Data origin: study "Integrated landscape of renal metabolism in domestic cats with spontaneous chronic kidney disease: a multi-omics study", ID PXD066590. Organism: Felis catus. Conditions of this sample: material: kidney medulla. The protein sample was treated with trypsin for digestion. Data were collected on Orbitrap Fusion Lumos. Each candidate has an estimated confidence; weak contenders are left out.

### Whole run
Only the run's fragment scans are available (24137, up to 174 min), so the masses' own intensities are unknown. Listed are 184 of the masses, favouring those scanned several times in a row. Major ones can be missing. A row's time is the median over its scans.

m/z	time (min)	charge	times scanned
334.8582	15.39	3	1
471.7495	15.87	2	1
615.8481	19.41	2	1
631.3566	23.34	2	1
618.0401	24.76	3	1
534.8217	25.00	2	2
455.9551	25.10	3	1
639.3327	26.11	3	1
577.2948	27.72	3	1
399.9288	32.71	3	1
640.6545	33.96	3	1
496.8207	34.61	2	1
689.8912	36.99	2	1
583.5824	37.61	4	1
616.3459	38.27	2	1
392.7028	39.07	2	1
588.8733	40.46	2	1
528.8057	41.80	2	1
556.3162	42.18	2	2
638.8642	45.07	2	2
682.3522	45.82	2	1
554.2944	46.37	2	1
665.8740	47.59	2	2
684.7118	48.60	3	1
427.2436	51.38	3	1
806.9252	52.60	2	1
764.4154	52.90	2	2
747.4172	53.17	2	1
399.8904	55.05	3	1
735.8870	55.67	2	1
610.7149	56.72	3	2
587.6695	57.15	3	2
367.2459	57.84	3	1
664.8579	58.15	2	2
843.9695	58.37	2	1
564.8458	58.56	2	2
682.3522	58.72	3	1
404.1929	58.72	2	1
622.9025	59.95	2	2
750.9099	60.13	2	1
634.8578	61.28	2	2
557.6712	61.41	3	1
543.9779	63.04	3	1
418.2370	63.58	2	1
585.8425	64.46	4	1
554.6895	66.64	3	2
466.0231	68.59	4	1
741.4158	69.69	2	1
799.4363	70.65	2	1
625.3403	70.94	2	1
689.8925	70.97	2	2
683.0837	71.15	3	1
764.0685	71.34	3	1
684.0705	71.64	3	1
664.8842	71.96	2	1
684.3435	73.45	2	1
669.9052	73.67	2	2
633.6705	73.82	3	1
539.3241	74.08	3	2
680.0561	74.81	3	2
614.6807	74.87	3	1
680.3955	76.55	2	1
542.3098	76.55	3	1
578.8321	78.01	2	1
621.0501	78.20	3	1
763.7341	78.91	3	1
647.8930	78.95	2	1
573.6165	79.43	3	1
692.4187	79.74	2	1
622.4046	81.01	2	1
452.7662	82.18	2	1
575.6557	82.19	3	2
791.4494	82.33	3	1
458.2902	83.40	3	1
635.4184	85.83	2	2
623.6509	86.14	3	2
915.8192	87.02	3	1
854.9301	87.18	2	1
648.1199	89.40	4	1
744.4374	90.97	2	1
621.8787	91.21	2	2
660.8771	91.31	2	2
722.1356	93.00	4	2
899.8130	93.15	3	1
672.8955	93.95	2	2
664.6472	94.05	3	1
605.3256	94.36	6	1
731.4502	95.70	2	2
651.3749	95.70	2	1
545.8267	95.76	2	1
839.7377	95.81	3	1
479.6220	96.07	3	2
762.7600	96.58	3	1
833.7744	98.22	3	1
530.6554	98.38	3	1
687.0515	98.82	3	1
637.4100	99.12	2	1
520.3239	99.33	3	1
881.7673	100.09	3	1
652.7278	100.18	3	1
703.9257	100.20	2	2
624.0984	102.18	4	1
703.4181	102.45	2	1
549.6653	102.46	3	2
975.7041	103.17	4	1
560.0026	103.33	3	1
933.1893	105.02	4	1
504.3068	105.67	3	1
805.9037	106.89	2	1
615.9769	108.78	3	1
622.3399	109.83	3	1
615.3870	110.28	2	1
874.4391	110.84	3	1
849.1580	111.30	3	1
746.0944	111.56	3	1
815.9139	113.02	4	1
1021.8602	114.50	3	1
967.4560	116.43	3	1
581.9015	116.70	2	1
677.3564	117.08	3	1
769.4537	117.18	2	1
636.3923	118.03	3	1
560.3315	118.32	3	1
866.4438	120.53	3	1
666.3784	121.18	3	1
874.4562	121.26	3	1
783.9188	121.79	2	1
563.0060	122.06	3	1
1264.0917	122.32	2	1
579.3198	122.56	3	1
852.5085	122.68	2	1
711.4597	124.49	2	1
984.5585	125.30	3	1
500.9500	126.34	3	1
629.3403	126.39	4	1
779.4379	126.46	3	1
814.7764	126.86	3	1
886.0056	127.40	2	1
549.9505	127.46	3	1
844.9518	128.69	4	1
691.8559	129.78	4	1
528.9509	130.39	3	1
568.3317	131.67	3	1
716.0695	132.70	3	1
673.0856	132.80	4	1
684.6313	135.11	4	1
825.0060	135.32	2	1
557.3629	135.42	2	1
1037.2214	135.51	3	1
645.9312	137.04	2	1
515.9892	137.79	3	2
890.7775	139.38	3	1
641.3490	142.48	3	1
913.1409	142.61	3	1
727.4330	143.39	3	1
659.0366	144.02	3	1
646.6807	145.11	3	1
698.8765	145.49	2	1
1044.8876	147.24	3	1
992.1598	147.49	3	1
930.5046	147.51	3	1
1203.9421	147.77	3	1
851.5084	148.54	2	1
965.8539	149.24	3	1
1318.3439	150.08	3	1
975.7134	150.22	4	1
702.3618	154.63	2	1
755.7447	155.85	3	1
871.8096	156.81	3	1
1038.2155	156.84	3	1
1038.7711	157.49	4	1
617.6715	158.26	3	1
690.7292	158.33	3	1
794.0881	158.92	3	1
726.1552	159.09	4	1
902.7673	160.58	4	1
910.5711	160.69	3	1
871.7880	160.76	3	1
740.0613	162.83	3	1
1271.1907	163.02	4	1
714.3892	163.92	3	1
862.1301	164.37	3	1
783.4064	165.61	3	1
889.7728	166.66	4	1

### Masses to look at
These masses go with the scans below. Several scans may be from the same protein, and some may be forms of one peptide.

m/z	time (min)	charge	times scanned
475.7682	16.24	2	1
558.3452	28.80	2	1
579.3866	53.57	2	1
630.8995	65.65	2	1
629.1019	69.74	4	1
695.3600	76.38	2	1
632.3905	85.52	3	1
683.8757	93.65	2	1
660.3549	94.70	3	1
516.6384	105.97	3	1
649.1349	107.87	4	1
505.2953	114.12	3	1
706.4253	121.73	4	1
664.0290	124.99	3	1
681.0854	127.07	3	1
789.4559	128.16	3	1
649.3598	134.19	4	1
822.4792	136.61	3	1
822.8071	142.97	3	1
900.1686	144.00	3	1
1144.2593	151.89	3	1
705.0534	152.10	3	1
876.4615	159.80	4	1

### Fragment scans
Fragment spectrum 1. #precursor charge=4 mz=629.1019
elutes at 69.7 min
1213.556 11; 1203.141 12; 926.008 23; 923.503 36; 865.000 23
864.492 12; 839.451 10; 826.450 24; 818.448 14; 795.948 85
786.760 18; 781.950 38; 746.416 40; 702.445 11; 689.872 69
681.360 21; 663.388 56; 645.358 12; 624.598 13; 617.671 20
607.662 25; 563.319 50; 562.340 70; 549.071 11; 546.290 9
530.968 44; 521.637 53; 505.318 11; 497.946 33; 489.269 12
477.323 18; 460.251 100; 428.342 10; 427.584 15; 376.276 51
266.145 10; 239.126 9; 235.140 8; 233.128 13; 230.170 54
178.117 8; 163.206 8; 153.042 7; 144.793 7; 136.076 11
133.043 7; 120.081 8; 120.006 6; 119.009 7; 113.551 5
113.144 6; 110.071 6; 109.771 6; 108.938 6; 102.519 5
Labelled peaks: 376.28 = y1+ | 505.32 = y2+ | 562.34 = y3+ | 663.39 = y4+ | 826.45 = y5+ | 923.50 = y6+ | 689.87 = b7++ | 460.25 = b7+++ | 746.42 = b8++ | 497.95 = b8+++ | 795.95 = b9++ | 530.97 = b9+++ | 563.32 = b10+++ | 926.01 = b11++ | 617.67 = b11+++ | 681.36 = b7-NH3++ | 624.60 = prec-H2O++++ | 120.08 = immonium F | 136.08 = immonium Y | 230.17 = intact tag
ID: [+229.1629]-EFK[+229.1629]DREDLVPYTGEK[+229.1629] - very high
From: a variant or close relative of Tropomodulin 3 (TMOD3, A0ABI7ZNA3)

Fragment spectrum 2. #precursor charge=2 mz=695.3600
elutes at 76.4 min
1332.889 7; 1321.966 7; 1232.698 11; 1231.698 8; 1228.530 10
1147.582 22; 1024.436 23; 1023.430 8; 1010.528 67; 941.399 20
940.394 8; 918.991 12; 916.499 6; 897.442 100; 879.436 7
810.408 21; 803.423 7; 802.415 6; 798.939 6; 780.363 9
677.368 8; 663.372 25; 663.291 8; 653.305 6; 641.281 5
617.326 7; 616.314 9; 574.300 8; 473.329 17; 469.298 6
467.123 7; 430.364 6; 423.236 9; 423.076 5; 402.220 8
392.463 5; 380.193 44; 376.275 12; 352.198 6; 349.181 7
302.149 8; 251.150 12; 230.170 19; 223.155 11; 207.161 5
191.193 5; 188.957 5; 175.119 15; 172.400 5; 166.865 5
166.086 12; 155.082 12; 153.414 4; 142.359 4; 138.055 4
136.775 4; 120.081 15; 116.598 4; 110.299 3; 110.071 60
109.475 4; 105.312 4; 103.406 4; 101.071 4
Labelled peaks: 175.12 = y1+ | 349.18 = y3+ | 810.41 = y7+ | 897.44 = y8+ | 1010.53 = y9+ | 1147.58 = y10+ | 574.30 = y10++ | 380.19 = b3+ | 879.44 = y8-H2O+ | 352.20 = a3+ | 223.16 = int. IH-CO | 251.15 = int. IH | 101.07 = immonium Q | 110.07 = immonium H | 120.08 = immonium F
ID: [+42.0106]-SIHLSSQVFSSR - very high
From: Keratin, type II cytoskeletal 7 (KRT7, A0ABI8AL73) (or a close relative)

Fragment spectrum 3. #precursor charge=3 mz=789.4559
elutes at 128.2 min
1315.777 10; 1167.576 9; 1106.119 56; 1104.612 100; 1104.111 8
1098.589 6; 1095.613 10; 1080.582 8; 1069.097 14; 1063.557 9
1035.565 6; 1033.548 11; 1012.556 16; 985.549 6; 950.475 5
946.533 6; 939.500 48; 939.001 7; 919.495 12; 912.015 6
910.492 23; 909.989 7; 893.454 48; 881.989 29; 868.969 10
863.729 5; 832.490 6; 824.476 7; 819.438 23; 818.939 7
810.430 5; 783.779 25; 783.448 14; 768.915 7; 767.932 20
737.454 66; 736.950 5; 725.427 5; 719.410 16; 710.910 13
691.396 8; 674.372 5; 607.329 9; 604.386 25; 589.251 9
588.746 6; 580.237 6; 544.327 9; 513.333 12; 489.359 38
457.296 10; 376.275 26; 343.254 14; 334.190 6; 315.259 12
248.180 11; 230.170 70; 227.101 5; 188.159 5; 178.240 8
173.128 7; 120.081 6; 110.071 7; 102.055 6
Labelled peaks: 376.28 = y1+ | 489.36 = y2+ | 604.39 = y3+ | 719.41 = y4+ | 832.49 = y5+ | 946.53 = y6+ | 737.45 = y9++ | 912.02 = y12++ | 1012.56 = y14++ | 343.25 = b1+ | 457.30 = b2+ | 544.33 = b3+ | 691.40 = b4+ | 893.45 = b6+ | 950.48 = b7+ | 1063.56 = b8+ | 710.91 = b9++ | 767.93 = b10++ | 824.48 = b11++ | 881.99 = b12++ | 939.50 = b13++ | 674.37 = b4-NH3+ | 315.26 = a1+ | 1035.57 = a8+ | 783.45 = prec-H2O+++ | 783.78 = prec-NH3+++ | 120.08 = immonium F | 230.17 = intact tag
ID: [+229.1629]-LNSFSDGLK[+229.1629]NIDDLK[+229.1629] - very high
From: Hemoglobin subunit beta-A/B (HBB, P07412) (or a close relative)

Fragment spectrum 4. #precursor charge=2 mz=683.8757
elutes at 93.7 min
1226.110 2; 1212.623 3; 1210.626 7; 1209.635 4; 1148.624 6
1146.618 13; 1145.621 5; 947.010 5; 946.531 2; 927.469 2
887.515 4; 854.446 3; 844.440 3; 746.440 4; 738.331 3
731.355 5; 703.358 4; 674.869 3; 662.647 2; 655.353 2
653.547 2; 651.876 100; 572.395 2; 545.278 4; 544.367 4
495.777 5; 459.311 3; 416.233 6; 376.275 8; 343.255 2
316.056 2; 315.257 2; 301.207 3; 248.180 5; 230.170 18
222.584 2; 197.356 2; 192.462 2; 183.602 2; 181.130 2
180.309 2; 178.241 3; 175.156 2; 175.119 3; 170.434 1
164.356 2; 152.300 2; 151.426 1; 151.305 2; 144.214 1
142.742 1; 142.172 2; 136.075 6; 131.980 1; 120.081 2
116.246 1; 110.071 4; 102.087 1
Labelled peaks: 376.28 = y1+ | 301.21 = b1+ | 416.23 = b2+ | 545.28 = b3+ | 731.36 = b4+ | 844.44 = b5+ | 459.31 = y2-CH4SO+ | 572.40 = y3-CH4SO+ | 887.52 = y5-CH4SO+ | 703.36 = a4+ | 651.88 = prec-CH4SO++ | 674.87 = prec-H2O++ | 230.17 = intact tag
ID: [+229.1629]-ADEWLM[+15.9949]K[+229.1629] - high
From: Myosin-9 (MYH9, A0ABI7YXZ1)

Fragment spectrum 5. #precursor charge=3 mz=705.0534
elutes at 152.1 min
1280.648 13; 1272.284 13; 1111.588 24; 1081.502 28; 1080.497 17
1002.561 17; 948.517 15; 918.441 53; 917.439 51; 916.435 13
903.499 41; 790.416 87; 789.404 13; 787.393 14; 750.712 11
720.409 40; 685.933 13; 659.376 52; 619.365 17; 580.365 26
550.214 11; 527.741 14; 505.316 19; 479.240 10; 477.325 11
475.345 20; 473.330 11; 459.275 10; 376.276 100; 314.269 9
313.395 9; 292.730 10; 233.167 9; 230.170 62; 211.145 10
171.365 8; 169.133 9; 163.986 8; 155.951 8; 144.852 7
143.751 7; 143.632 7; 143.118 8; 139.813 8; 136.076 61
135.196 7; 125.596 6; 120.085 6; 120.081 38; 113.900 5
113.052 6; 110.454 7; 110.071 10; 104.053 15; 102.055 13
Labelled peaks: 376.28 = y1+ | 505.32 = y2+ | 619.37 = y3+ | 720.41 = y4+ | 948.52 = y6+ | 1111.59 = y7+ | 659.38 = b5+ | 790.42 = b6+ | 903.50 = b7+ | 1002.56 = b8+ | 1280.65 = b10+ | 102.06 = immonium E | 104.05 = immonium M | 136.08 = immonium Y | 230.17 = intact tag
ID: [+229.1629]-GAMGIMLVYDITNEK[+229.1629] - very high
From: small monomeric GTPase (RAB8A, A0ABI7YYP9)

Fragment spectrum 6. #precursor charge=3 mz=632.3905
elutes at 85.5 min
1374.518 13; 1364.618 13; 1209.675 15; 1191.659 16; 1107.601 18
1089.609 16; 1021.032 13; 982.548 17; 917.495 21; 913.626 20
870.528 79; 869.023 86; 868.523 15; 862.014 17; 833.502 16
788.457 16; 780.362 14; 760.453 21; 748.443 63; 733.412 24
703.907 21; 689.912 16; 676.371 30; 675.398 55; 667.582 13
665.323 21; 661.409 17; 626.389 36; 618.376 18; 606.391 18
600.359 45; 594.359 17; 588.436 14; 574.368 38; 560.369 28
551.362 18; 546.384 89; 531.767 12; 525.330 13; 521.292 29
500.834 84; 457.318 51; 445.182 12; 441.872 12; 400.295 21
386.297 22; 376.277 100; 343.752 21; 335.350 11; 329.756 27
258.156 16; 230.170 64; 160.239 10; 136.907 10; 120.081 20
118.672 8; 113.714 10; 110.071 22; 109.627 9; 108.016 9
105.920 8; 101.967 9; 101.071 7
Labelled peaks: 376.28 = y1+ | 546.38 = y3+ | 661.41 = y4+ | 748.44 = y5+ | 982.55 = y7+ | 1209.68 = y9+ | 343.75 = b2++ | 400.30 = b3++ | 913.63 = b4+ | 457.32 = b4++ | 500.83 = b5++ | 574.37 = b6++ | 675.40 = b8++ | 703.91 = b9++ | 760.45 = b10++ | 1191.66 = y9-H2O+ | 626.39 = prec-H2O+++ | 120.08 = immonium F | 230.17 = intact tag
ID: [+229.1629]-K[+229.1629]VLNSFSDGLK[+229.1629] - very high
From: Hemoglobin subunit beta-A/B (HBB, P07412) (or a close relative)

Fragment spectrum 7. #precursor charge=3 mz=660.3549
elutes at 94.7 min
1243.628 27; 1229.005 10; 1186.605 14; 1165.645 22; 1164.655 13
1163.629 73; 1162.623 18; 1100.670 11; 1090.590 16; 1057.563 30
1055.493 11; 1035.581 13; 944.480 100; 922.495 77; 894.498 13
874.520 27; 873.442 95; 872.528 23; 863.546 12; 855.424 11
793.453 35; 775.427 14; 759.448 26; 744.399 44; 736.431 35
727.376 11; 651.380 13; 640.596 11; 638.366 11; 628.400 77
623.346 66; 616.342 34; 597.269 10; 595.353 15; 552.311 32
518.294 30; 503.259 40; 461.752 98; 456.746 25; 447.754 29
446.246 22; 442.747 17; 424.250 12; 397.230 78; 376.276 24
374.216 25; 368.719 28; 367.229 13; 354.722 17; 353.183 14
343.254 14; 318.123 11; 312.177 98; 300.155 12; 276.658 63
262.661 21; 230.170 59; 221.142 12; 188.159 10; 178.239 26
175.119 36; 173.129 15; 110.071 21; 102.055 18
Labelled peaks: 175.12 = y1+ | 374.22 = y3+ | 503.26 = y4+ | 616.34 = y5+ | 744.40 = y6+ | 873.44 = y7+ | 944.48 = y8+ | 1057.56 = y9+ | 1186.61 = y10+ | 1243.63 = y11+ | 367.23 = b1+ | 424.25 = b2+ | 552.31 = b3+ | 276.66 = b3++ | 623.35 = b4+ | 312.18 = b4++ | 736.43 = b5+ | 368.72 = b5++ | 793.45 = b6+ | 397.23 = b6++ | 922.50 = b7+ | 461.75 = b7++ | 1035.58 = b8+ | 518.29 = b8++ | 727.38 = y6-NH3+ | 595.35 = a4+ | 894.50 = a7+ | 300.16 = int. LGE | 102.06 = immonium E | 110.07 = immonium H | 230.17 = intact tag
ID: [+229.1629]-HGQALGELAEQLEQAR - very high
From: Myosin heavy chain 14 (MYH14, A0ABI8A7B1)

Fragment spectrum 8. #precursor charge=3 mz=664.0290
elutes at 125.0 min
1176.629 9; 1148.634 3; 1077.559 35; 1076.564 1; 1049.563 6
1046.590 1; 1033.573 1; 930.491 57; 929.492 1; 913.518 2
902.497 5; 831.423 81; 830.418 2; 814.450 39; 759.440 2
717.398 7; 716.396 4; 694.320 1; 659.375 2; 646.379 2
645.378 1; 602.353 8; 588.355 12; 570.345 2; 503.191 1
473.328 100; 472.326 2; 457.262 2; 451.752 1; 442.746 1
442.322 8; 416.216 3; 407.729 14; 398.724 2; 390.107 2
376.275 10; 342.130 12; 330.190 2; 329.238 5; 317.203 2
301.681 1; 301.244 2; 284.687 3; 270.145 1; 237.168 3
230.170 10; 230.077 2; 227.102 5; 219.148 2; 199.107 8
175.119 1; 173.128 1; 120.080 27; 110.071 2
Labelled peaks: 376.28 = y1+ | 473.33 = y2+ | 237.17 = y2++ | 588.36 = y3+ | 717.40 = y4+ | 814.45 = y5+ | 407.73 = y5++ | 913.52 = y6+ | 457.26 = y6++ | 329.24 = b1+ | 442.32 = b2+ | 602.35 = b3+ | 659.38 = b4+ | 716.40 = b5+ | 831.42 = b6+ | 930.49 = b7+ | 1077.56 = b8+ | 1176.63 = b9+ | 570.35 = y3-H2O+ | 398.72 = y5-H2O++ | 301.24 = a1+ | 902.50 = a7+ | 1049.56 = a8+ | 1148.63 = a9+ | 199.11 = int. PE-CO | 227.10 = int. PE | 230.08 = int. GGD | 342.13 = int. PED | 390.11 = int. C[+57.0215]GGD | 120.08 = immonium F | 230.17 = intact tag
ID: [+229.1629]-VLC[+57.0215]GGDVFVPEDPK[+229.1629] - very high
From: Aldehyde dehydrogenase domain-containing protein (ALDH9A1, A0ABI7W1M2)

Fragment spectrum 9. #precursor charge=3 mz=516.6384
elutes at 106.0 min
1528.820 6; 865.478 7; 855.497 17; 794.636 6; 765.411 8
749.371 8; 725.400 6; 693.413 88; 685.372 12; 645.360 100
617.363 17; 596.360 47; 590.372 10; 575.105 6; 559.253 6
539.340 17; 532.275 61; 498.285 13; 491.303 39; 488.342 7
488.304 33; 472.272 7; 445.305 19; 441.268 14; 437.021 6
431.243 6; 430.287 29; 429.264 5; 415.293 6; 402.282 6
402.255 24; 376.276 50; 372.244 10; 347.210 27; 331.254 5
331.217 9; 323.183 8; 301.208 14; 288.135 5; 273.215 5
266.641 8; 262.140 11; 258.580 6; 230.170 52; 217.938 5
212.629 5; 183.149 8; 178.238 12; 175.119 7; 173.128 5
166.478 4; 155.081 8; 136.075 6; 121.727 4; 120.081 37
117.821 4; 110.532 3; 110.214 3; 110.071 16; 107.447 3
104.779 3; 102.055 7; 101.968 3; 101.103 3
Labelled peaks: 376.28 = y1+ | 539.34 = y2+ | 596.36 = y3+ | 693.41 = y4+ | 347.21 = y4++ | 301.21 = b1+ | 372.24 = b2+ | 532.28 = b3+ | 645.36 = b4+ | 855.50 = b6+ | 273.22 = a1+ | 617.36 = a4+ | 155.08 = int. PG | 136.08 = immonium Y | 230.17 = intact tag
ID: [+229.1629]-AAC[+57.0215]LPLPGYK[+229.1629] - very high
From: Lymphocyte cytosolic protein 1 (LCP1, A0ABI7ZKA3)

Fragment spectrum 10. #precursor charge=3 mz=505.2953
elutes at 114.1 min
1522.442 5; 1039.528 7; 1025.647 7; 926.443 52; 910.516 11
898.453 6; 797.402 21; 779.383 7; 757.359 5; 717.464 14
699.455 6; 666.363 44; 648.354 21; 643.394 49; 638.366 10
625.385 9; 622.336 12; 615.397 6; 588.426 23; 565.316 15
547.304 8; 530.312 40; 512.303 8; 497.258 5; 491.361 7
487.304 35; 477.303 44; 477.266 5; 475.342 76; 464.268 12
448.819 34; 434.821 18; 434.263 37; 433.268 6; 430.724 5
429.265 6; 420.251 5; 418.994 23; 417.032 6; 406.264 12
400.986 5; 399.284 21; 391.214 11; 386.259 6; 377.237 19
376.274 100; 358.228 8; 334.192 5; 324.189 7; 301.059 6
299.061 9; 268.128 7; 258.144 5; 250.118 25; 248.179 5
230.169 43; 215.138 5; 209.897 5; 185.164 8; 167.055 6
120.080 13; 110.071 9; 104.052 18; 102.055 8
Labelled peaks: 376.27 = y1+ | 475.34 = y2+ | 588.43 = y3+ | 717.46 = y4+ | 464.27 = b2+ | 565.32 = b3+ | 666.36 = b4+ | 797.40 = b5+ | 926.44 = b6+ | 1039.53 = b7+ | 699.46 = y4-H2O+ | 547.30 = b3-H2O+ | 648.35 = b4-H2O+ | 638.37 = a4+ | 898.45 = a6+ | 102.06 = immonium E | 104.05 = immonium M | 120.08 = immonium F | 230.17 = intact tag
ID: [+229.1629]-SFTTMELVK[+229.1629] - very high
From: Endoribonuclease LACTB2 (LACTB2, A0ABI7W6Y1)

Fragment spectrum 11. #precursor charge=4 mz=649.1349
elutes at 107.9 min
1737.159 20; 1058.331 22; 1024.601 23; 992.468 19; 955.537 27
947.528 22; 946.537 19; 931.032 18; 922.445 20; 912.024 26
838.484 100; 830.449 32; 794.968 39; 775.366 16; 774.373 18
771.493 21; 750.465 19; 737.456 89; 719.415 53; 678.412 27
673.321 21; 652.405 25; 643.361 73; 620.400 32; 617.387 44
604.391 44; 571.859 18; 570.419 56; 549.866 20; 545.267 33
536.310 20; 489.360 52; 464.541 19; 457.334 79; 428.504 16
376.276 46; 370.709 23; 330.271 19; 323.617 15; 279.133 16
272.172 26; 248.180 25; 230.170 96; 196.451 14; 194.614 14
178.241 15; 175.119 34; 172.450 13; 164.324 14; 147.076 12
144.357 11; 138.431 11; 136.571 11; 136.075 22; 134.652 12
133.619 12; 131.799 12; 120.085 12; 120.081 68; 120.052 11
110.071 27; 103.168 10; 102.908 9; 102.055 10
Against scan 3, the neutral mass is about 227.16 Da heavier. Shared peaks include scan 3's y1+, y2+, y3+, y4+, y6+, y9++ and y12++. Moved by the same mass: that scan's b1+ to 570.42 (b3+ here), b3+ to 771.49 (b5+ here).
Labelled peaks: 376.28 = y1+ | 489.36 = y2+ | 604.39 = y3+ | 719.42 = y4+ | 946.54 = y6+ | 652.41 = y7++ | 737.46 = y9++ | 794.97 = y10++ | 838.48 = y11++ | 912.02 = y12++ | 955.54 = y13++ | 457.33 = b2+ | 570.42 = b3+ | 771.49 = b5+ | 330.27 = a1+ | 120.08 = immonium F | 230.17 = intact tag
ID: K[+229.1629]VLNSFSDGLK[+229.1629]NIDDLK[+229.1629] - very high
From: Hemoglobin subunit beta-A/B (HBB, P07412) (or a close relative)

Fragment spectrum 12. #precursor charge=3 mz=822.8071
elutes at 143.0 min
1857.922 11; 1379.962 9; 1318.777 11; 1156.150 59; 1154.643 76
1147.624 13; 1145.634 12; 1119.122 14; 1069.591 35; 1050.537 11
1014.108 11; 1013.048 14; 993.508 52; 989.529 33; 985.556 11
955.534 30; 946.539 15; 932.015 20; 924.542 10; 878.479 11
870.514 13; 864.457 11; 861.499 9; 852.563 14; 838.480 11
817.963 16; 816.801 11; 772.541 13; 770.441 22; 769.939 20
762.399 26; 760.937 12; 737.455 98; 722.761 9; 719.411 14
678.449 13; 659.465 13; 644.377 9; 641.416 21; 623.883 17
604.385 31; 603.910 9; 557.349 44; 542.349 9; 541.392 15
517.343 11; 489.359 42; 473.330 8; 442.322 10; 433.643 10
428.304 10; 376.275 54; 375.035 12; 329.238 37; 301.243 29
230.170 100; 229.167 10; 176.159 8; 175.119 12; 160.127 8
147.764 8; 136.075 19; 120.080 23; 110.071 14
Compared with scan 3, the neutral mass is about 100.05 Da heavier. The peaks in common include scan 3's y1+, y2+, y3+, y4+, y6+ and y9++. Shifted by that mass, divided by the ion's charge: that scan's b2+ to 557.35 (b3+ here), b3+ to 644.38 (b4+ here), b6+ to 993.51 (b7+ here), b7+ to 1050.54 (b8+ here), b9++ to 760.94 (b10++ here).
Labelled peaks: 376.28 = y1+ | 489.36 = y2+ | 604.39 = y3+ | 719.41 = y4+ | 946.54 = y6+ | 737.46 = y9++ | 838.48 = y11++ | 955.53 = y13++ | 1013.05 = y14++ | 1069.59 = y15++ | 329.24 = b1+ | 442.32 = b2+ | 557.35 = b3+ | 644.38 = b4+ | 878.48 = b6+ | 993.51 = b7+ | 1050.54 = b8+ | 760.94 = b10++ | 817.96 = b11++ | 932.02 = b13++ | 989.53 = b14++ | 301.24 = a1+ | 816.80 = prec-H2O+++ | 120.08 = immonium F | 230.17 = intact tag
ID: [+229.1629]-VLN[+0.9840]SFSDGLK[+229.1629]NIDDLK[+229.1629] - very high
From: Hemoglobin subunit beta-A/B (HBB, P07412) (or a close relative)

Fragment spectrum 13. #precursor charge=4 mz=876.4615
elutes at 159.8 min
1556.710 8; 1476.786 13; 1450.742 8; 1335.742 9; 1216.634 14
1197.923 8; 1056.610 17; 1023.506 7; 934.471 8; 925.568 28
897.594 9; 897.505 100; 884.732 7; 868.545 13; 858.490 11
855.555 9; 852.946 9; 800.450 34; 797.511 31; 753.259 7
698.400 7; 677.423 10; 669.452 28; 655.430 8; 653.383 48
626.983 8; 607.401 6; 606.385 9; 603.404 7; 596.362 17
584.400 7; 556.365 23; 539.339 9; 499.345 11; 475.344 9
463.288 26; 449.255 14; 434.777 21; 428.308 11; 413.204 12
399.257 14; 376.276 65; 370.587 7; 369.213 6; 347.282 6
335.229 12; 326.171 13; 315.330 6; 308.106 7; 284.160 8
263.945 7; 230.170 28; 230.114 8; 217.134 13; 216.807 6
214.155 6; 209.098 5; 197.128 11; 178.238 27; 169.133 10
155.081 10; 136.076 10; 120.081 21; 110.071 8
Labelled peaks: 376.28 = y1+ | 539.34 = y2+ | 596.36 = y3+ | 653.38 = y4+ | 800.45 = y5+ | 897.51 = y6+ | 449.26 = y6++ | 1335.74 = y10+ | 428.31 = b2+ | 499.35 = b3+ | 556.37 = b4+ | 669.45 = b5+ | 797.51 = b6+ | 868.55 = b7+ | 925.57 = b8+ | 1056.61 = b9+ | 1216.63 = b10+ | 1476.79 = b12+ | 169.13 = int. PV-CO | 197.13 = int. PV | 284.16 = int. VSP | 308.11 = int. C[+57.0215]F | 326.17 = int. PVE | 413.20 = int. SPVE | 120.08 = immonium F | 136.08 = immonium Y | 230.17 = intact tag
ID: [+229.1629]-VVAGLQAGMC[+57.0215]FINNYNVSPVELPFGGYK[+229.1629] - very high
From: Aldehyde dehydrogenase domain-containing protein (ALDH9A1, A0ABI7W1M2)

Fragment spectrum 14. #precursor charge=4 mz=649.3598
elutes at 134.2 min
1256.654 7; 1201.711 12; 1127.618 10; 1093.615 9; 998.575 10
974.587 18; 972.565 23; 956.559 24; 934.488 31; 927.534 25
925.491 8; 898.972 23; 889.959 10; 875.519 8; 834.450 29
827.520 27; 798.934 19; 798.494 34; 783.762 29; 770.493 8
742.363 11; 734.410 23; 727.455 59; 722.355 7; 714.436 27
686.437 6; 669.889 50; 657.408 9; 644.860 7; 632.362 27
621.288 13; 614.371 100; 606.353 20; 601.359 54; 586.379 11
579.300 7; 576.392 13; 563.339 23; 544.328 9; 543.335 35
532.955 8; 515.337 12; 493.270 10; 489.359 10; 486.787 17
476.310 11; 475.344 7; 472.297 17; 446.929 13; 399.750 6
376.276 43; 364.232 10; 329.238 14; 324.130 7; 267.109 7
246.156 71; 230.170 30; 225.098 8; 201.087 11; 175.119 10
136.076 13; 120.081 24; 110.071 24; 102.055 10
Labelled peaks: 175.12 = y1+ | 246.16 = y2+ | 1201.71 = y9+ | 601.36 = y9++ | 669.89 = y10++ | 446.93 = y10+++ | 734.41 = y11++ | 798.93 = y12++ | 532.96 = y12+++ | 834.45 = y13++ | 898.97 = y14++ | 934.49 = y15++ | 472.30 = b2+ | 543.34 = b3+ | 614.37 = b4+ | 727.46 = b5+ | 798.49 = b6+ | 927.53 = b7+ | 998.58 = b8+ | 1127.62 = b9+ | 1256.65 = b10+ | 783.76 = b18+++ | 889.96 = y14-H2O++ | 925.49 = y15-H2O++ | 515.34 = a3+ | 586.38 = a4+ | 770.49 = a6+ | 644.86 = prec-H2O++++ | 201.09 = int. EA | 267.11 = int. EH | 324.13 = int. EHG | 544.33 = int. K[+229.1629]DA | 102.06 = immonium E | 110.07 = immonium H | 230.17 = intact tag
ID: [+229.1629]-LEAAIAEAEEHGELALK[+229.1629]DAR - very high
From: Keratin, type II cytoskeletal 7 (KRT7, A0ABI8AL73) (or a close relative)

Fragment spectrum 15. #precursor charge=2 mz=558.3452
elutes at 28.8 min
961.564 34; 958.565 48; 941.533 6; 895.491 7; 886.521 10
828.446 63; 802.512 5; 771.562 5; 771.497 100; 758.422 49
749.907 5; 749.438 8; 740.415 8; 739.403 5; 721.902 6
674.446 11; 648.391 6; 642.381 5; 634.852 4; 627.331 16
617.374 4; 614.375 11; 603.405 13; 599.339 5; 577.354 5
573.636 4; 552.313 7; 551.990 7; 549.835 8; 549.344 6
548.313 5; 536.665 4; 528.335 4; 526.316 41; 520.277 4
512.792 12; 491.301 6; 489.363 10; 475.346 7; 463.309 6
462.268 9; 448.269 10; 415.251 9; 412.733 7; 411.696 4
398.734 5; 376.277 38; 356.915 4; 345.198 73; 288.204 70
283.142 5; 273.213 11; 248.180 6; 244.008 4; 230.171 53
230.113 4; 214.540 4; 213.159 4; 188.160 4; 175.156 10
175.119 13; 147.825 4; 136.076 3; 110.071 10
Labelled peaks: nothing assigned
ID: none found

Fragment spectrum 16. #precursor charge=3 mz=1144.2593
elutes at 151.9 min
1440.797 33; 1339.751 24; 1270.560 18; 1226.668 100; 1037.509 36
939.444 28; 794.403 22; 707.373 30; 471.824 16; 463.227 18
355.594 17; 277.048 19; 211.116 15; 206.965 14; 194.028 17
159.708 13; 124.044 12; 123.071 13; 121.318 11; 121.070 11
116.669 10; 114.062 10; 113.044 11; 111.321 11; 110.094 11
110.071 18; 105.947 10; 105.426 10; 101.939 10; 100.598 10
Labelled peaks: 1226.67 = y11+ | 1339.75 = y12+ | 1440.80 = y13+ | 707.37 = b4+ | 794.40 = b5+ | 939.44 = b15++ | 1037.51 = b17-H2O++ | 110.07 = immonium H
ID: [+229.1629]-GYWASLDASTQTTHELTIPNNLIGC[+57.0215]IIGR - low
From: K Homology domain-containing protein (PCBP1, A0ABI7ZIM8), if the peptide is right

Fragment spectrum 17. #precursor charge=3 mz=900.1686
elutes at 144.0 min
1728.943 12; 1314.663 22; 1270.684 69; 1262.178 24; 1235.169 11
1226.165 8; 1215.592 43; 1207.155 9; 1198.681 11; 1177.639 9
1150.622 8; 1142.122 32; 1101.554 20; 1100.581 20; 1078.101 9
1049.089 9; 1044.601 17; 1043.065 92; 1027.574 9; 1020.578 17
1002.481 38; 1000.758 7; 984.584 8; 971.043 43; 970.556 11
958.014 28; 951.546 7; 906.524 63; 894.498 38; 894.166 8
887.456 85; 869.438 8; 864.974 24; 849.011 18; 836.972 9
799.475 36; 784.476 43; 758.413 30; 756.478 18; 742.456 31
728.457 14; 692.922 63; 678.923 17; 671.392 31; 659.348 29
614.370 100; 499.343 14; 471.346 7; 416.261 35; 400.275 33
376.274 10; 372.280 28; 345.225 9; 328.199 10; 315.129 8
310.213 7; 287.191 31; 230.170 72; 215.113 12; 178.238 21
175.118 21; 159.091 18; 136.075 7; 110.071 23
Labelled peaks: 175.12 = y1+ | 345.23 = y3+ | 416.26 = y4+ | 659.35 = y7+ | 758.41 = y8+ | 887.46 = y9+ | 1002.48 = y10+ | 1101.55 = y11+ | 1215.59 = y12+ | 1314.66 = y13+ | 1728.94 = y15+ | 864.97 = y15++ | 958.01 = y16++ | 1043.07 = y18++ | 1100.58 = y19++ | 287.19 = b1+ | 400.28 = b2+ | 499.34 = b3+ | 614.37 = b4+ | 671.39 = b5+ | 784.48 = b6+ | 970.56 = b7+ | 1027.57 = b8+ | 692.92 = b9++ | 742.46 = b10++ | 799.48 = b11++ | 849.01 = b12++ | 906.52 = b13++ | 971.04 = b14++ | 1020.58 = b15++ | 1049.09 = b16++ | 1142.12 = b18++ | 1177.64 = b19++ | 215.11 = y2-NH3+ | 328.20 = y3-NH3+ | 372.28 = a2+ | 471.35 = a3+ | 756.48 = a6+ | 894.17 = prec-H2O+++ | 894.50 = prec-NH3+++ | 315.13 = int. GGEA | 159.09 = immonium W | 230.17 = intact tag
ID: [+229.1629]-GLVN[+0.9840]GLWGK[+229.1629]VNVDEVGGEALGR - very high
From: Hemoglobin subunit beta-A/B (HBB, P07412) (or a close relative)

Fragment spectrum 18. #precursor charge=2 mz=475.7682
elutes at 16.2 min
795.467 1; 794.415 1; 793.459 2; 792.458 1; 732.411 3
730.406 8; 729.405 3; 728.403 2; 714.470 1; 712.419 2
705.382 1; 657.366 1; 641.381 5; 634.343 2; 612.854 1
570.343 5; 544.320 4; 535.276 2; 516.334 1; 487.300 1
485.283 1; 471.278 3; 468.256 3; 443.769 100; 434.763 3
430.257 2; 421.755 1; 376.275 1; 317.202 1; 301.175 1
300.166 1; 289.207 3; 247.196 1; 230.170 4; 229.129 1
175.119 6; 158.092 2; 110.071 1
Labelled peaks: 175.12 = y1+ | 487.30 = y5+ | 317.20 = b1+ | 535.28 = b3+ | 634.34 = b4+ | 705.38 = b5+ | 158.09 = y1-NH3+ | 229.13 = y2-NH3+ | 300.17 = y3-NH3+ | 471.28 = b3-CH4SO+ | 570.34 = b4-CH4SO+ | 641.38 = b5-CH4SO+ | 712.42 = b6-CH4SO+ | 289.21 = a1+ | 443.77 = prec-CH4SO++ | 230.17 = intact tag
ID: [+229.1629]-SM[+15.9949]AVAAR - high
From: Myosin-9 (MYH9, A0ABI7YXZ1)

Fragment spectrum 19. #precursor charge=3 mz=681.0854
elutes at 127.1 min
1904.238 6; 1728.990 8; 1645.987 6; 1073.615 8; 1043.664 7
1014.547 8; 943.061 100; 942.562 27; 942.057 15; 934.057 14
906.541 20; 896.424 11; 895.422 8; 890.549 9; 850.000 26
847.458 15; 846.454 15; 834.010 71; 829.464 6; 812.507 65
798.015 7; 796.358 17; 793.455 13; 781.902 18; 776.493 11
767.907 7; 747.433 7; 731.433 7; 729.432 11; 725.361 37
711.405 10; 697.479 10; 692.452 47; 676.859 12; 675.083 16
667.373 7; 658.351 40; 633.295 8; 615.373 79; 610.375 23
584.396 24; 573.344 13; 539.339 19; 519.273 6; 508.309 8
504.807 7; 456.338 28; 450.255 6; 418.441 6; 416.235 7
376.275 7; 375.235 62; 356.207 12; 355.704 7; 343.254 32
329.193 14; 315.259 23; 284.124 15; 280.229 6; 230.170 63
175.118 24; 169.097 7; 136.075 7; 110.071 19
Labelled peaks: 175.12 = y1+ | 375.24 = y3+ | 658.35 = y6+ | 508.31 = y7++ | 615.37 = y9++ | 729.43 = y11++ | 793.46 = y12++ | 850.00 = y13++ | 343.25 = b1+ | 456.34 = b2+ | 584.40 = b3+ | 697.48 = b4+ | 812.51 = b5+ | 692.45 = b8++ | 776.49 = b10++ | 834.01 = b11++ | 890.55 = b12++ | 315.26 = a1+ | 675.08 = prec-H2O+++ | 169.10 = int. PA | 284.12 = int. PAD | 230.17 = intact tag
ID: [+229.1629]-LLQLDLTK[+229.1629]PADISR - very high
From: 11-beta-hydroxysteroid dehydrogenase type 2 (HSD11B2, A0ABI7W842)

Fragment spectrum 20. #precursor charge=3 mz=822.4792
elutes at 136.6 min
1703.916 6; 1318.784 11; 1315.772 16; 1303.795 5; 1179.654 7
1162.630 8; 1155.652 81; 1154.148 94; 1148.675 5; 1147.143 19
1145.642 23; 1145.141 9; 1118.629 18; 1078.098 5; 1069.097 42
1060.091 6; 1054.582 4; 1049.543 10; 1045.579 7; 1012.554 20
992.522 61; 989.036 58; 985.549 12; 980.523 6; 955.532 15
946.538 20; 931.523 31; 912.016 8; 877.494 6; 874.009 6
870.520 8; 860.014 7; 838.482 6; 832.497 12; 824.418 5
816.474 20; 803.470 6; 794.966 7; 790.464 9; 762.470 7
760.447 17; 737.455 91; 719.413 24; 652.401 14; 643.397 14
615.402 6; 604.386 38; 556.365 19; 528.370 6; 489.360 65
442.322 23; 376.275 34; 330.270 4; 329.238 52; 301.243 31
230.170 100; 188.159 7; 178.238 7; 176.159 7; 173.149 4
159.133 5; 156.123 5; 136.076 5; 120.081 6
Against scan 12, this peptide measures about 0.98 Da lighter. Shared peaks include scan 12's y1+, y2+, y3+, y4+, y6+, y9++, y11++ and y13++. Moved by the same mass: that scan's b3+ to 556.37, b4+ to 643.40, b6+ to 877.49, b7+ to 992.52, b8+ to 1049.54.
Labelled peaks: 376.28 = y1+ | 489.36 = y2+ | 604.39 = y3+ | 719.41 = y4+ | 832.50 = y5+ | 946.54 = y6+ | 1303.80 = y7+ | 652.40 = y7++ | 737.46 = y9++ | 794.97 = y10++ | 838.48 = y11++ | 912.02 = y12++ | 955.53 = y13++ | 1012.55 = y14++ | 1069.10 = y15++ | 329.24 = b1+ | 442.32 = b2+ | 556.37 = b3+ | 643.40 = b4+ | 790.46 = b5+ | 877.49 = b6+ | 992.52 = b7+ | 1049.54 = b8+ | 1162.63 = b9+ | 760.45 = b10++ | 874.01 = b12++ | 931.52 = b13++ | 989.04 = b14++ | 1045.58 = b15++ | 1060.09 = y15-H2O++ | 980.52 = b14-NH3++ | 301.24 = a1+ | 528.37 = a3+ | 615.40 = a4+ | 762.47 = a5+ | 816.47 = prec-H2O+++ | 120.08 = immonium F | 230.17 = intact tag
ID: [+229.1629]-VLNSFSDGLK[+229.1629]NIDDLK[+229.1629] - very high
From: Hemoglobin subunit beta-A/B (HBB, P07412) (or a close relative)

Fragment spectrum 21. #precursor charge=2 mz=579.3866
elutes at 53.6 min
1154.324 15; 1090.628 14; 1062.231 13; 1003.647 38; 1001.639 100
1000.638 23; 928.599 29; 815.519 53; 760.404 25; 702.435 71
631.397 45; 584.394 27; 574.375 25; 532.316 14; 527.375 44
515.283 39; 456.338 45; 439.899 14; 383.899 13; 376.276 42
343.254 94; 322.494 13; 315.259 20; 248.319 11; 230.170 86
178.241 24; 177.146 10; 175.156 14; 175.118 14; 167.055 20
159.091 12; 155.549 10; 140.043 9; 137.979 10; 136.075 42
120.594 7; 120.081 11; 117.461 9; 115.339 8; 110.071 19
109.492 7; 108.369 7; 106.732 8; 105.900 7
Labelled peaks: 376.28 = y1+ | 574.38 = y3+ | 631.40 = y4+ | 702.44 = y5+ | 815.52 = y6+ | 343.25 = b1+ | 456.34 = b2+ | 527.38 = b3+ | 584.39 = b4+ | 315.26 = a1+ | 230.17 = intact tag
ID: [+229.1629]-LIAGPTK[+229.1629] - very high
From: Nicotinate phosphoribosyltransferase (NAPRT, A0ABI7VUL0)

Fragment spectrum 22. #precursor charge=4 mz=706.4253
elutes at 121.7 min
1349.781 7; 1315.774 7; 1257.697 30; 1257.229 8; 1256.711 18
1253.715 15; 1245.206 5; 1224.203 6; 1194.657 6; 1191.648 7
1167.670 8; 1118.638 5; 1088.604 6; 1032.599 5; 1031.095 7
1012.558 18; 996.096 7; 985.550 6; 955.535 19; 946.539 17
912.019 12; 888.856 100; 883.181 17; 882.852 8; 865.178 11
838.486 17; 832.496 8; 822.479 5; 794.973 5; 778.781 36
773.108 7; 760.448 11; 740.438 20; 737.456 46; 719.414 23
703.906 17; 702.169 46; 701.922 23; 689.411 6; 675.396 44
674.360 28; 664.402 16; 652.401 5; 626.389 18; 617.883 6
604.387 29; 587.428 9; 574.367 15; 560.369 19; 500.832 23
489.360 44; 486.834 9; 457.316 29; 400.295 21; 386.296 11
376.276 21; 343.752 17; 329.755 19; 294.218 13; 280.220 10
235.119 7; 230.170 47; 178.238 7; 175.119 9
Against scan 11, this peptide measures about 229.16 Da heavier. Recurring here: scan 11's y4+, y6+, y7++, y9++, y10++, y11++, y12++ and y13++.
Labelled peaks: 376.28 = y1+ | 489.36 = y2+ | 604.39 = y3+ | 719.41 = y4+ | 832.50 = y5+ | 946.54 = y6+ | 652.40 = y7++ | 737.46 = y9++ | 794.97 = y10++ | 838.49 = y11++ | 912.02 = y12++ | 955.54 = y13++ | 1012.56 = y14++ | 1118.64 = y16++ | 587.43 = b1+ | 294.22 = b1++ | 343.75 = b2++ | 400.30 = b3++ | 457.32 = b4++ | 500.83 = b5++ | 574.37 = b6++ | 617.88 = b7++ | 1349.78 = b8+ | 675.40 = b8++ | 703.91 = b9++ | 760.45 = b10++ | 626.39 = b11+++ | 996.10 = b12++ | 664.40 = b12+++ | 740.44 = b14+++ | 1167.67 = b15++ | 778.78 = b15+++ | 1224.20 = b16++ | 701.92 = prec-H2O++++ | 702.17 = prec-NH3++++ | 230.17 = intact tag
ID: [+229.1629]-K[+229.1629]VLNSFSDGLK[+229.1629]NIDDLK[+229.1629] - very high
From: Hemoglobin subunit beta-A/B (HBB, P07412) (or a close relative)

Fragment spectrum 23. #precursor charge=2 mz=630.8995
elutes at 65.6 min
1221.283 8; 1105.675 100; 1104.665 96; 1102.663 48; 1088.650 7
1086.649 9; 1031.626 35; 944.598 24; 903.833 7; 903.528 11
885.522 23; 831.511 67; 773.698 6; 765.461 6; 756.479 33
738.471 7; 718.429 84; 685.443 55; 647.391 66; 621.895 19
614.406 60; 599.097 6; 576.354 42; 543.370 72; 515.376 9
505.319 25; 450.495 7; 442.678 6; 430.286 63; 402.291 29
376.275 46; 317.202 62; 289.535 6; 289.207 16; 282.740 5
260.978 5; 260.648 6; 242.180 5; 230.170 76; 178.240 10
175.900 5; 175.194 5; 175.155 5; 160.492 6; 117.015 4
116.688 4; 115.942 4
Labelled peaks: 376.28 = y1+ | 505.32 = y2+ | 576.35 = y3+ | 647.39 = y4+ | 718.43 = y5+ | 831.51 = y6+ | 944.60 = y7+ | 317.20 = b1+ | 430.29 = b2+ | 543.37 = b3+ | 614.41 = b4+ | 685.44 = b5+ | 756.48 = b6+ | 885.52 = b7+ | 738.47 = b6-H2O+ | 289.21 = a1+ | 402.29 = a2+ | 515.38 = a3+ | 621.90 = prec-H2O++ | 230.17 = intact tag
ID: [+229.1629]-SILAAAEK[+229.1629] - very high
From: DSBA-like thioredoxin domain-containing protein (GSTK1, A0ABI7Y9V5)

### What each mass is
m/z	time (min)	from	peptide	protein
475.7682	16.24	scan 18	[+229.1629]-SM[+15.9949]AVAAR	MYH9
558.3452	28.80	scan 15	unlabelled	-
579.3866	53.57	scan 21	[+229.1629]-LIAGPTK[+229.1629]	NAPRT
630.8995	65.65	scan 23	[+229.1629]-SILAAAEK[+229.1629]	GSTK1
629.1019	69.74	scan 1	[+229.1629]-EFK[+229.1629]DREDLVPYTGEK[+229.1629]	a variant or close relative of TMOD3
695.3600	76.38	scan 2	[+42.0106]-SIHLSSQVFSSR	KRT7 (or a close relative)
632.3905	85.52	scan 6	[+229.1629]-K[+229.1629]VLNSFSDGLK[+229.1629]	HBB (or a close relative)
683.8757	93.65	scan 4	[+229.1629]-ADEWLM[+15.9949]K[+229.1629]	MYH9
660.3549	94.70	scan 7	[+229.1629]-HGQALGELAEQLEQAR	MYH14
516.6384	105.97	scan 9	[+229.1629]-AAC[+57.0215]LPLPGYK[+229.1629]	LCP1
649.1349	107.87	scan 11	K[+229.1629]VLNSFSDGLK[+229.1629]NIDDLK[+229.1629]	HBB (or a close relative)
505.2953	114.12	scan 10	[+229.1629]-SFTTMELVK[+229.1629]	LACTB2
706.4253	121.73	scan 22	[+229.1629]-K[+229.1629]VLNSFSDGLK[+229.1629]NIDDLK[+229.1629]	HBB (or a close relative)
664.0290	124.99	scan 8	[+229.1629]-VLC[+57.0215]GGDVFVPEDPK[+229.1629]	ALDH9A1
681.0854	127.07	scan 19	[+229.1629]-LLQLDLTK[+229.1629]PADISR	HSD11B2
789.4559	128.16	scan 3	[+229.1629]-LNSFSDGLK[+229.1629]NIDDLK[+229.1629]	HBB (or a close relative)
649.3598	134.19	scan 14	[+229.1629]-LEAAIAEAEEHGELALK[+229.1629]DAR	KRT7 (or a close relative)
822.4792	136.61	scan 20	[+229.1629]-VLNSFSDGLK[+229.1629]NIDDLK[+229.1629]	HBB (or a close relative)
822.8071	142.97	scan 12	[+229.1629]-VLN[+0.9840]SFSDGLK[+229.1629]NIDDLK[+229.1629]	HBB (or a close relative)
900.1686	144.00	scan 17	[+229.1629]-GLVN[+0.9840]GLWGK[+229.1629]VNVDEVGGEALGR	HBB (or a close relative)
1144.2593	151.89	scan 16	[+229.1629]-GYWASLDASTQTTHELTIPNNLIGC[+57.0215]IIGR (uncertain)	PCBP1, if the peptide is right
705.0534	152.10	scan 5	[+229.1629]-GAMGIMLVYDITNEK[+229.1629]	RAB8A
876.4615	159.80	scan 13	[+229.1629]-VVAGLQAGMC[+57.0215]FINNYNVSPVELPFGGYK[+229.1629]	ALDH9A1

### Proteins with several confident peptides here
- Scans 2 and 14: 2 peptides of Keratin, type II cytoskeletal 7 (KRT7, A0ABI8AL73). These scans cover residues 2-13 and 334-353 of its 470 residues.
- Scans 3, 6, 11, 12, 17, 20 and 22: 5 peptides of Hemoglobin subunit beta-A/B (HBB, P07412). These scans cover residues 9-30 and 66-82 of its 146 residues.
- Scans 4 and 18: 2 peptides of Myosin-9 (MYH9, A0ABI7YXZ1). These scans cover residues 581-587 and 1627-1633 of its 1981 residues.
- Scans 8 and 13: 2 peptides of Aldehyde dehydrogenase domain-containing protein (ALDH9A1, A0ABI7W1M2). These scans cover residues 377-390 and 458-485 of its 518 residues.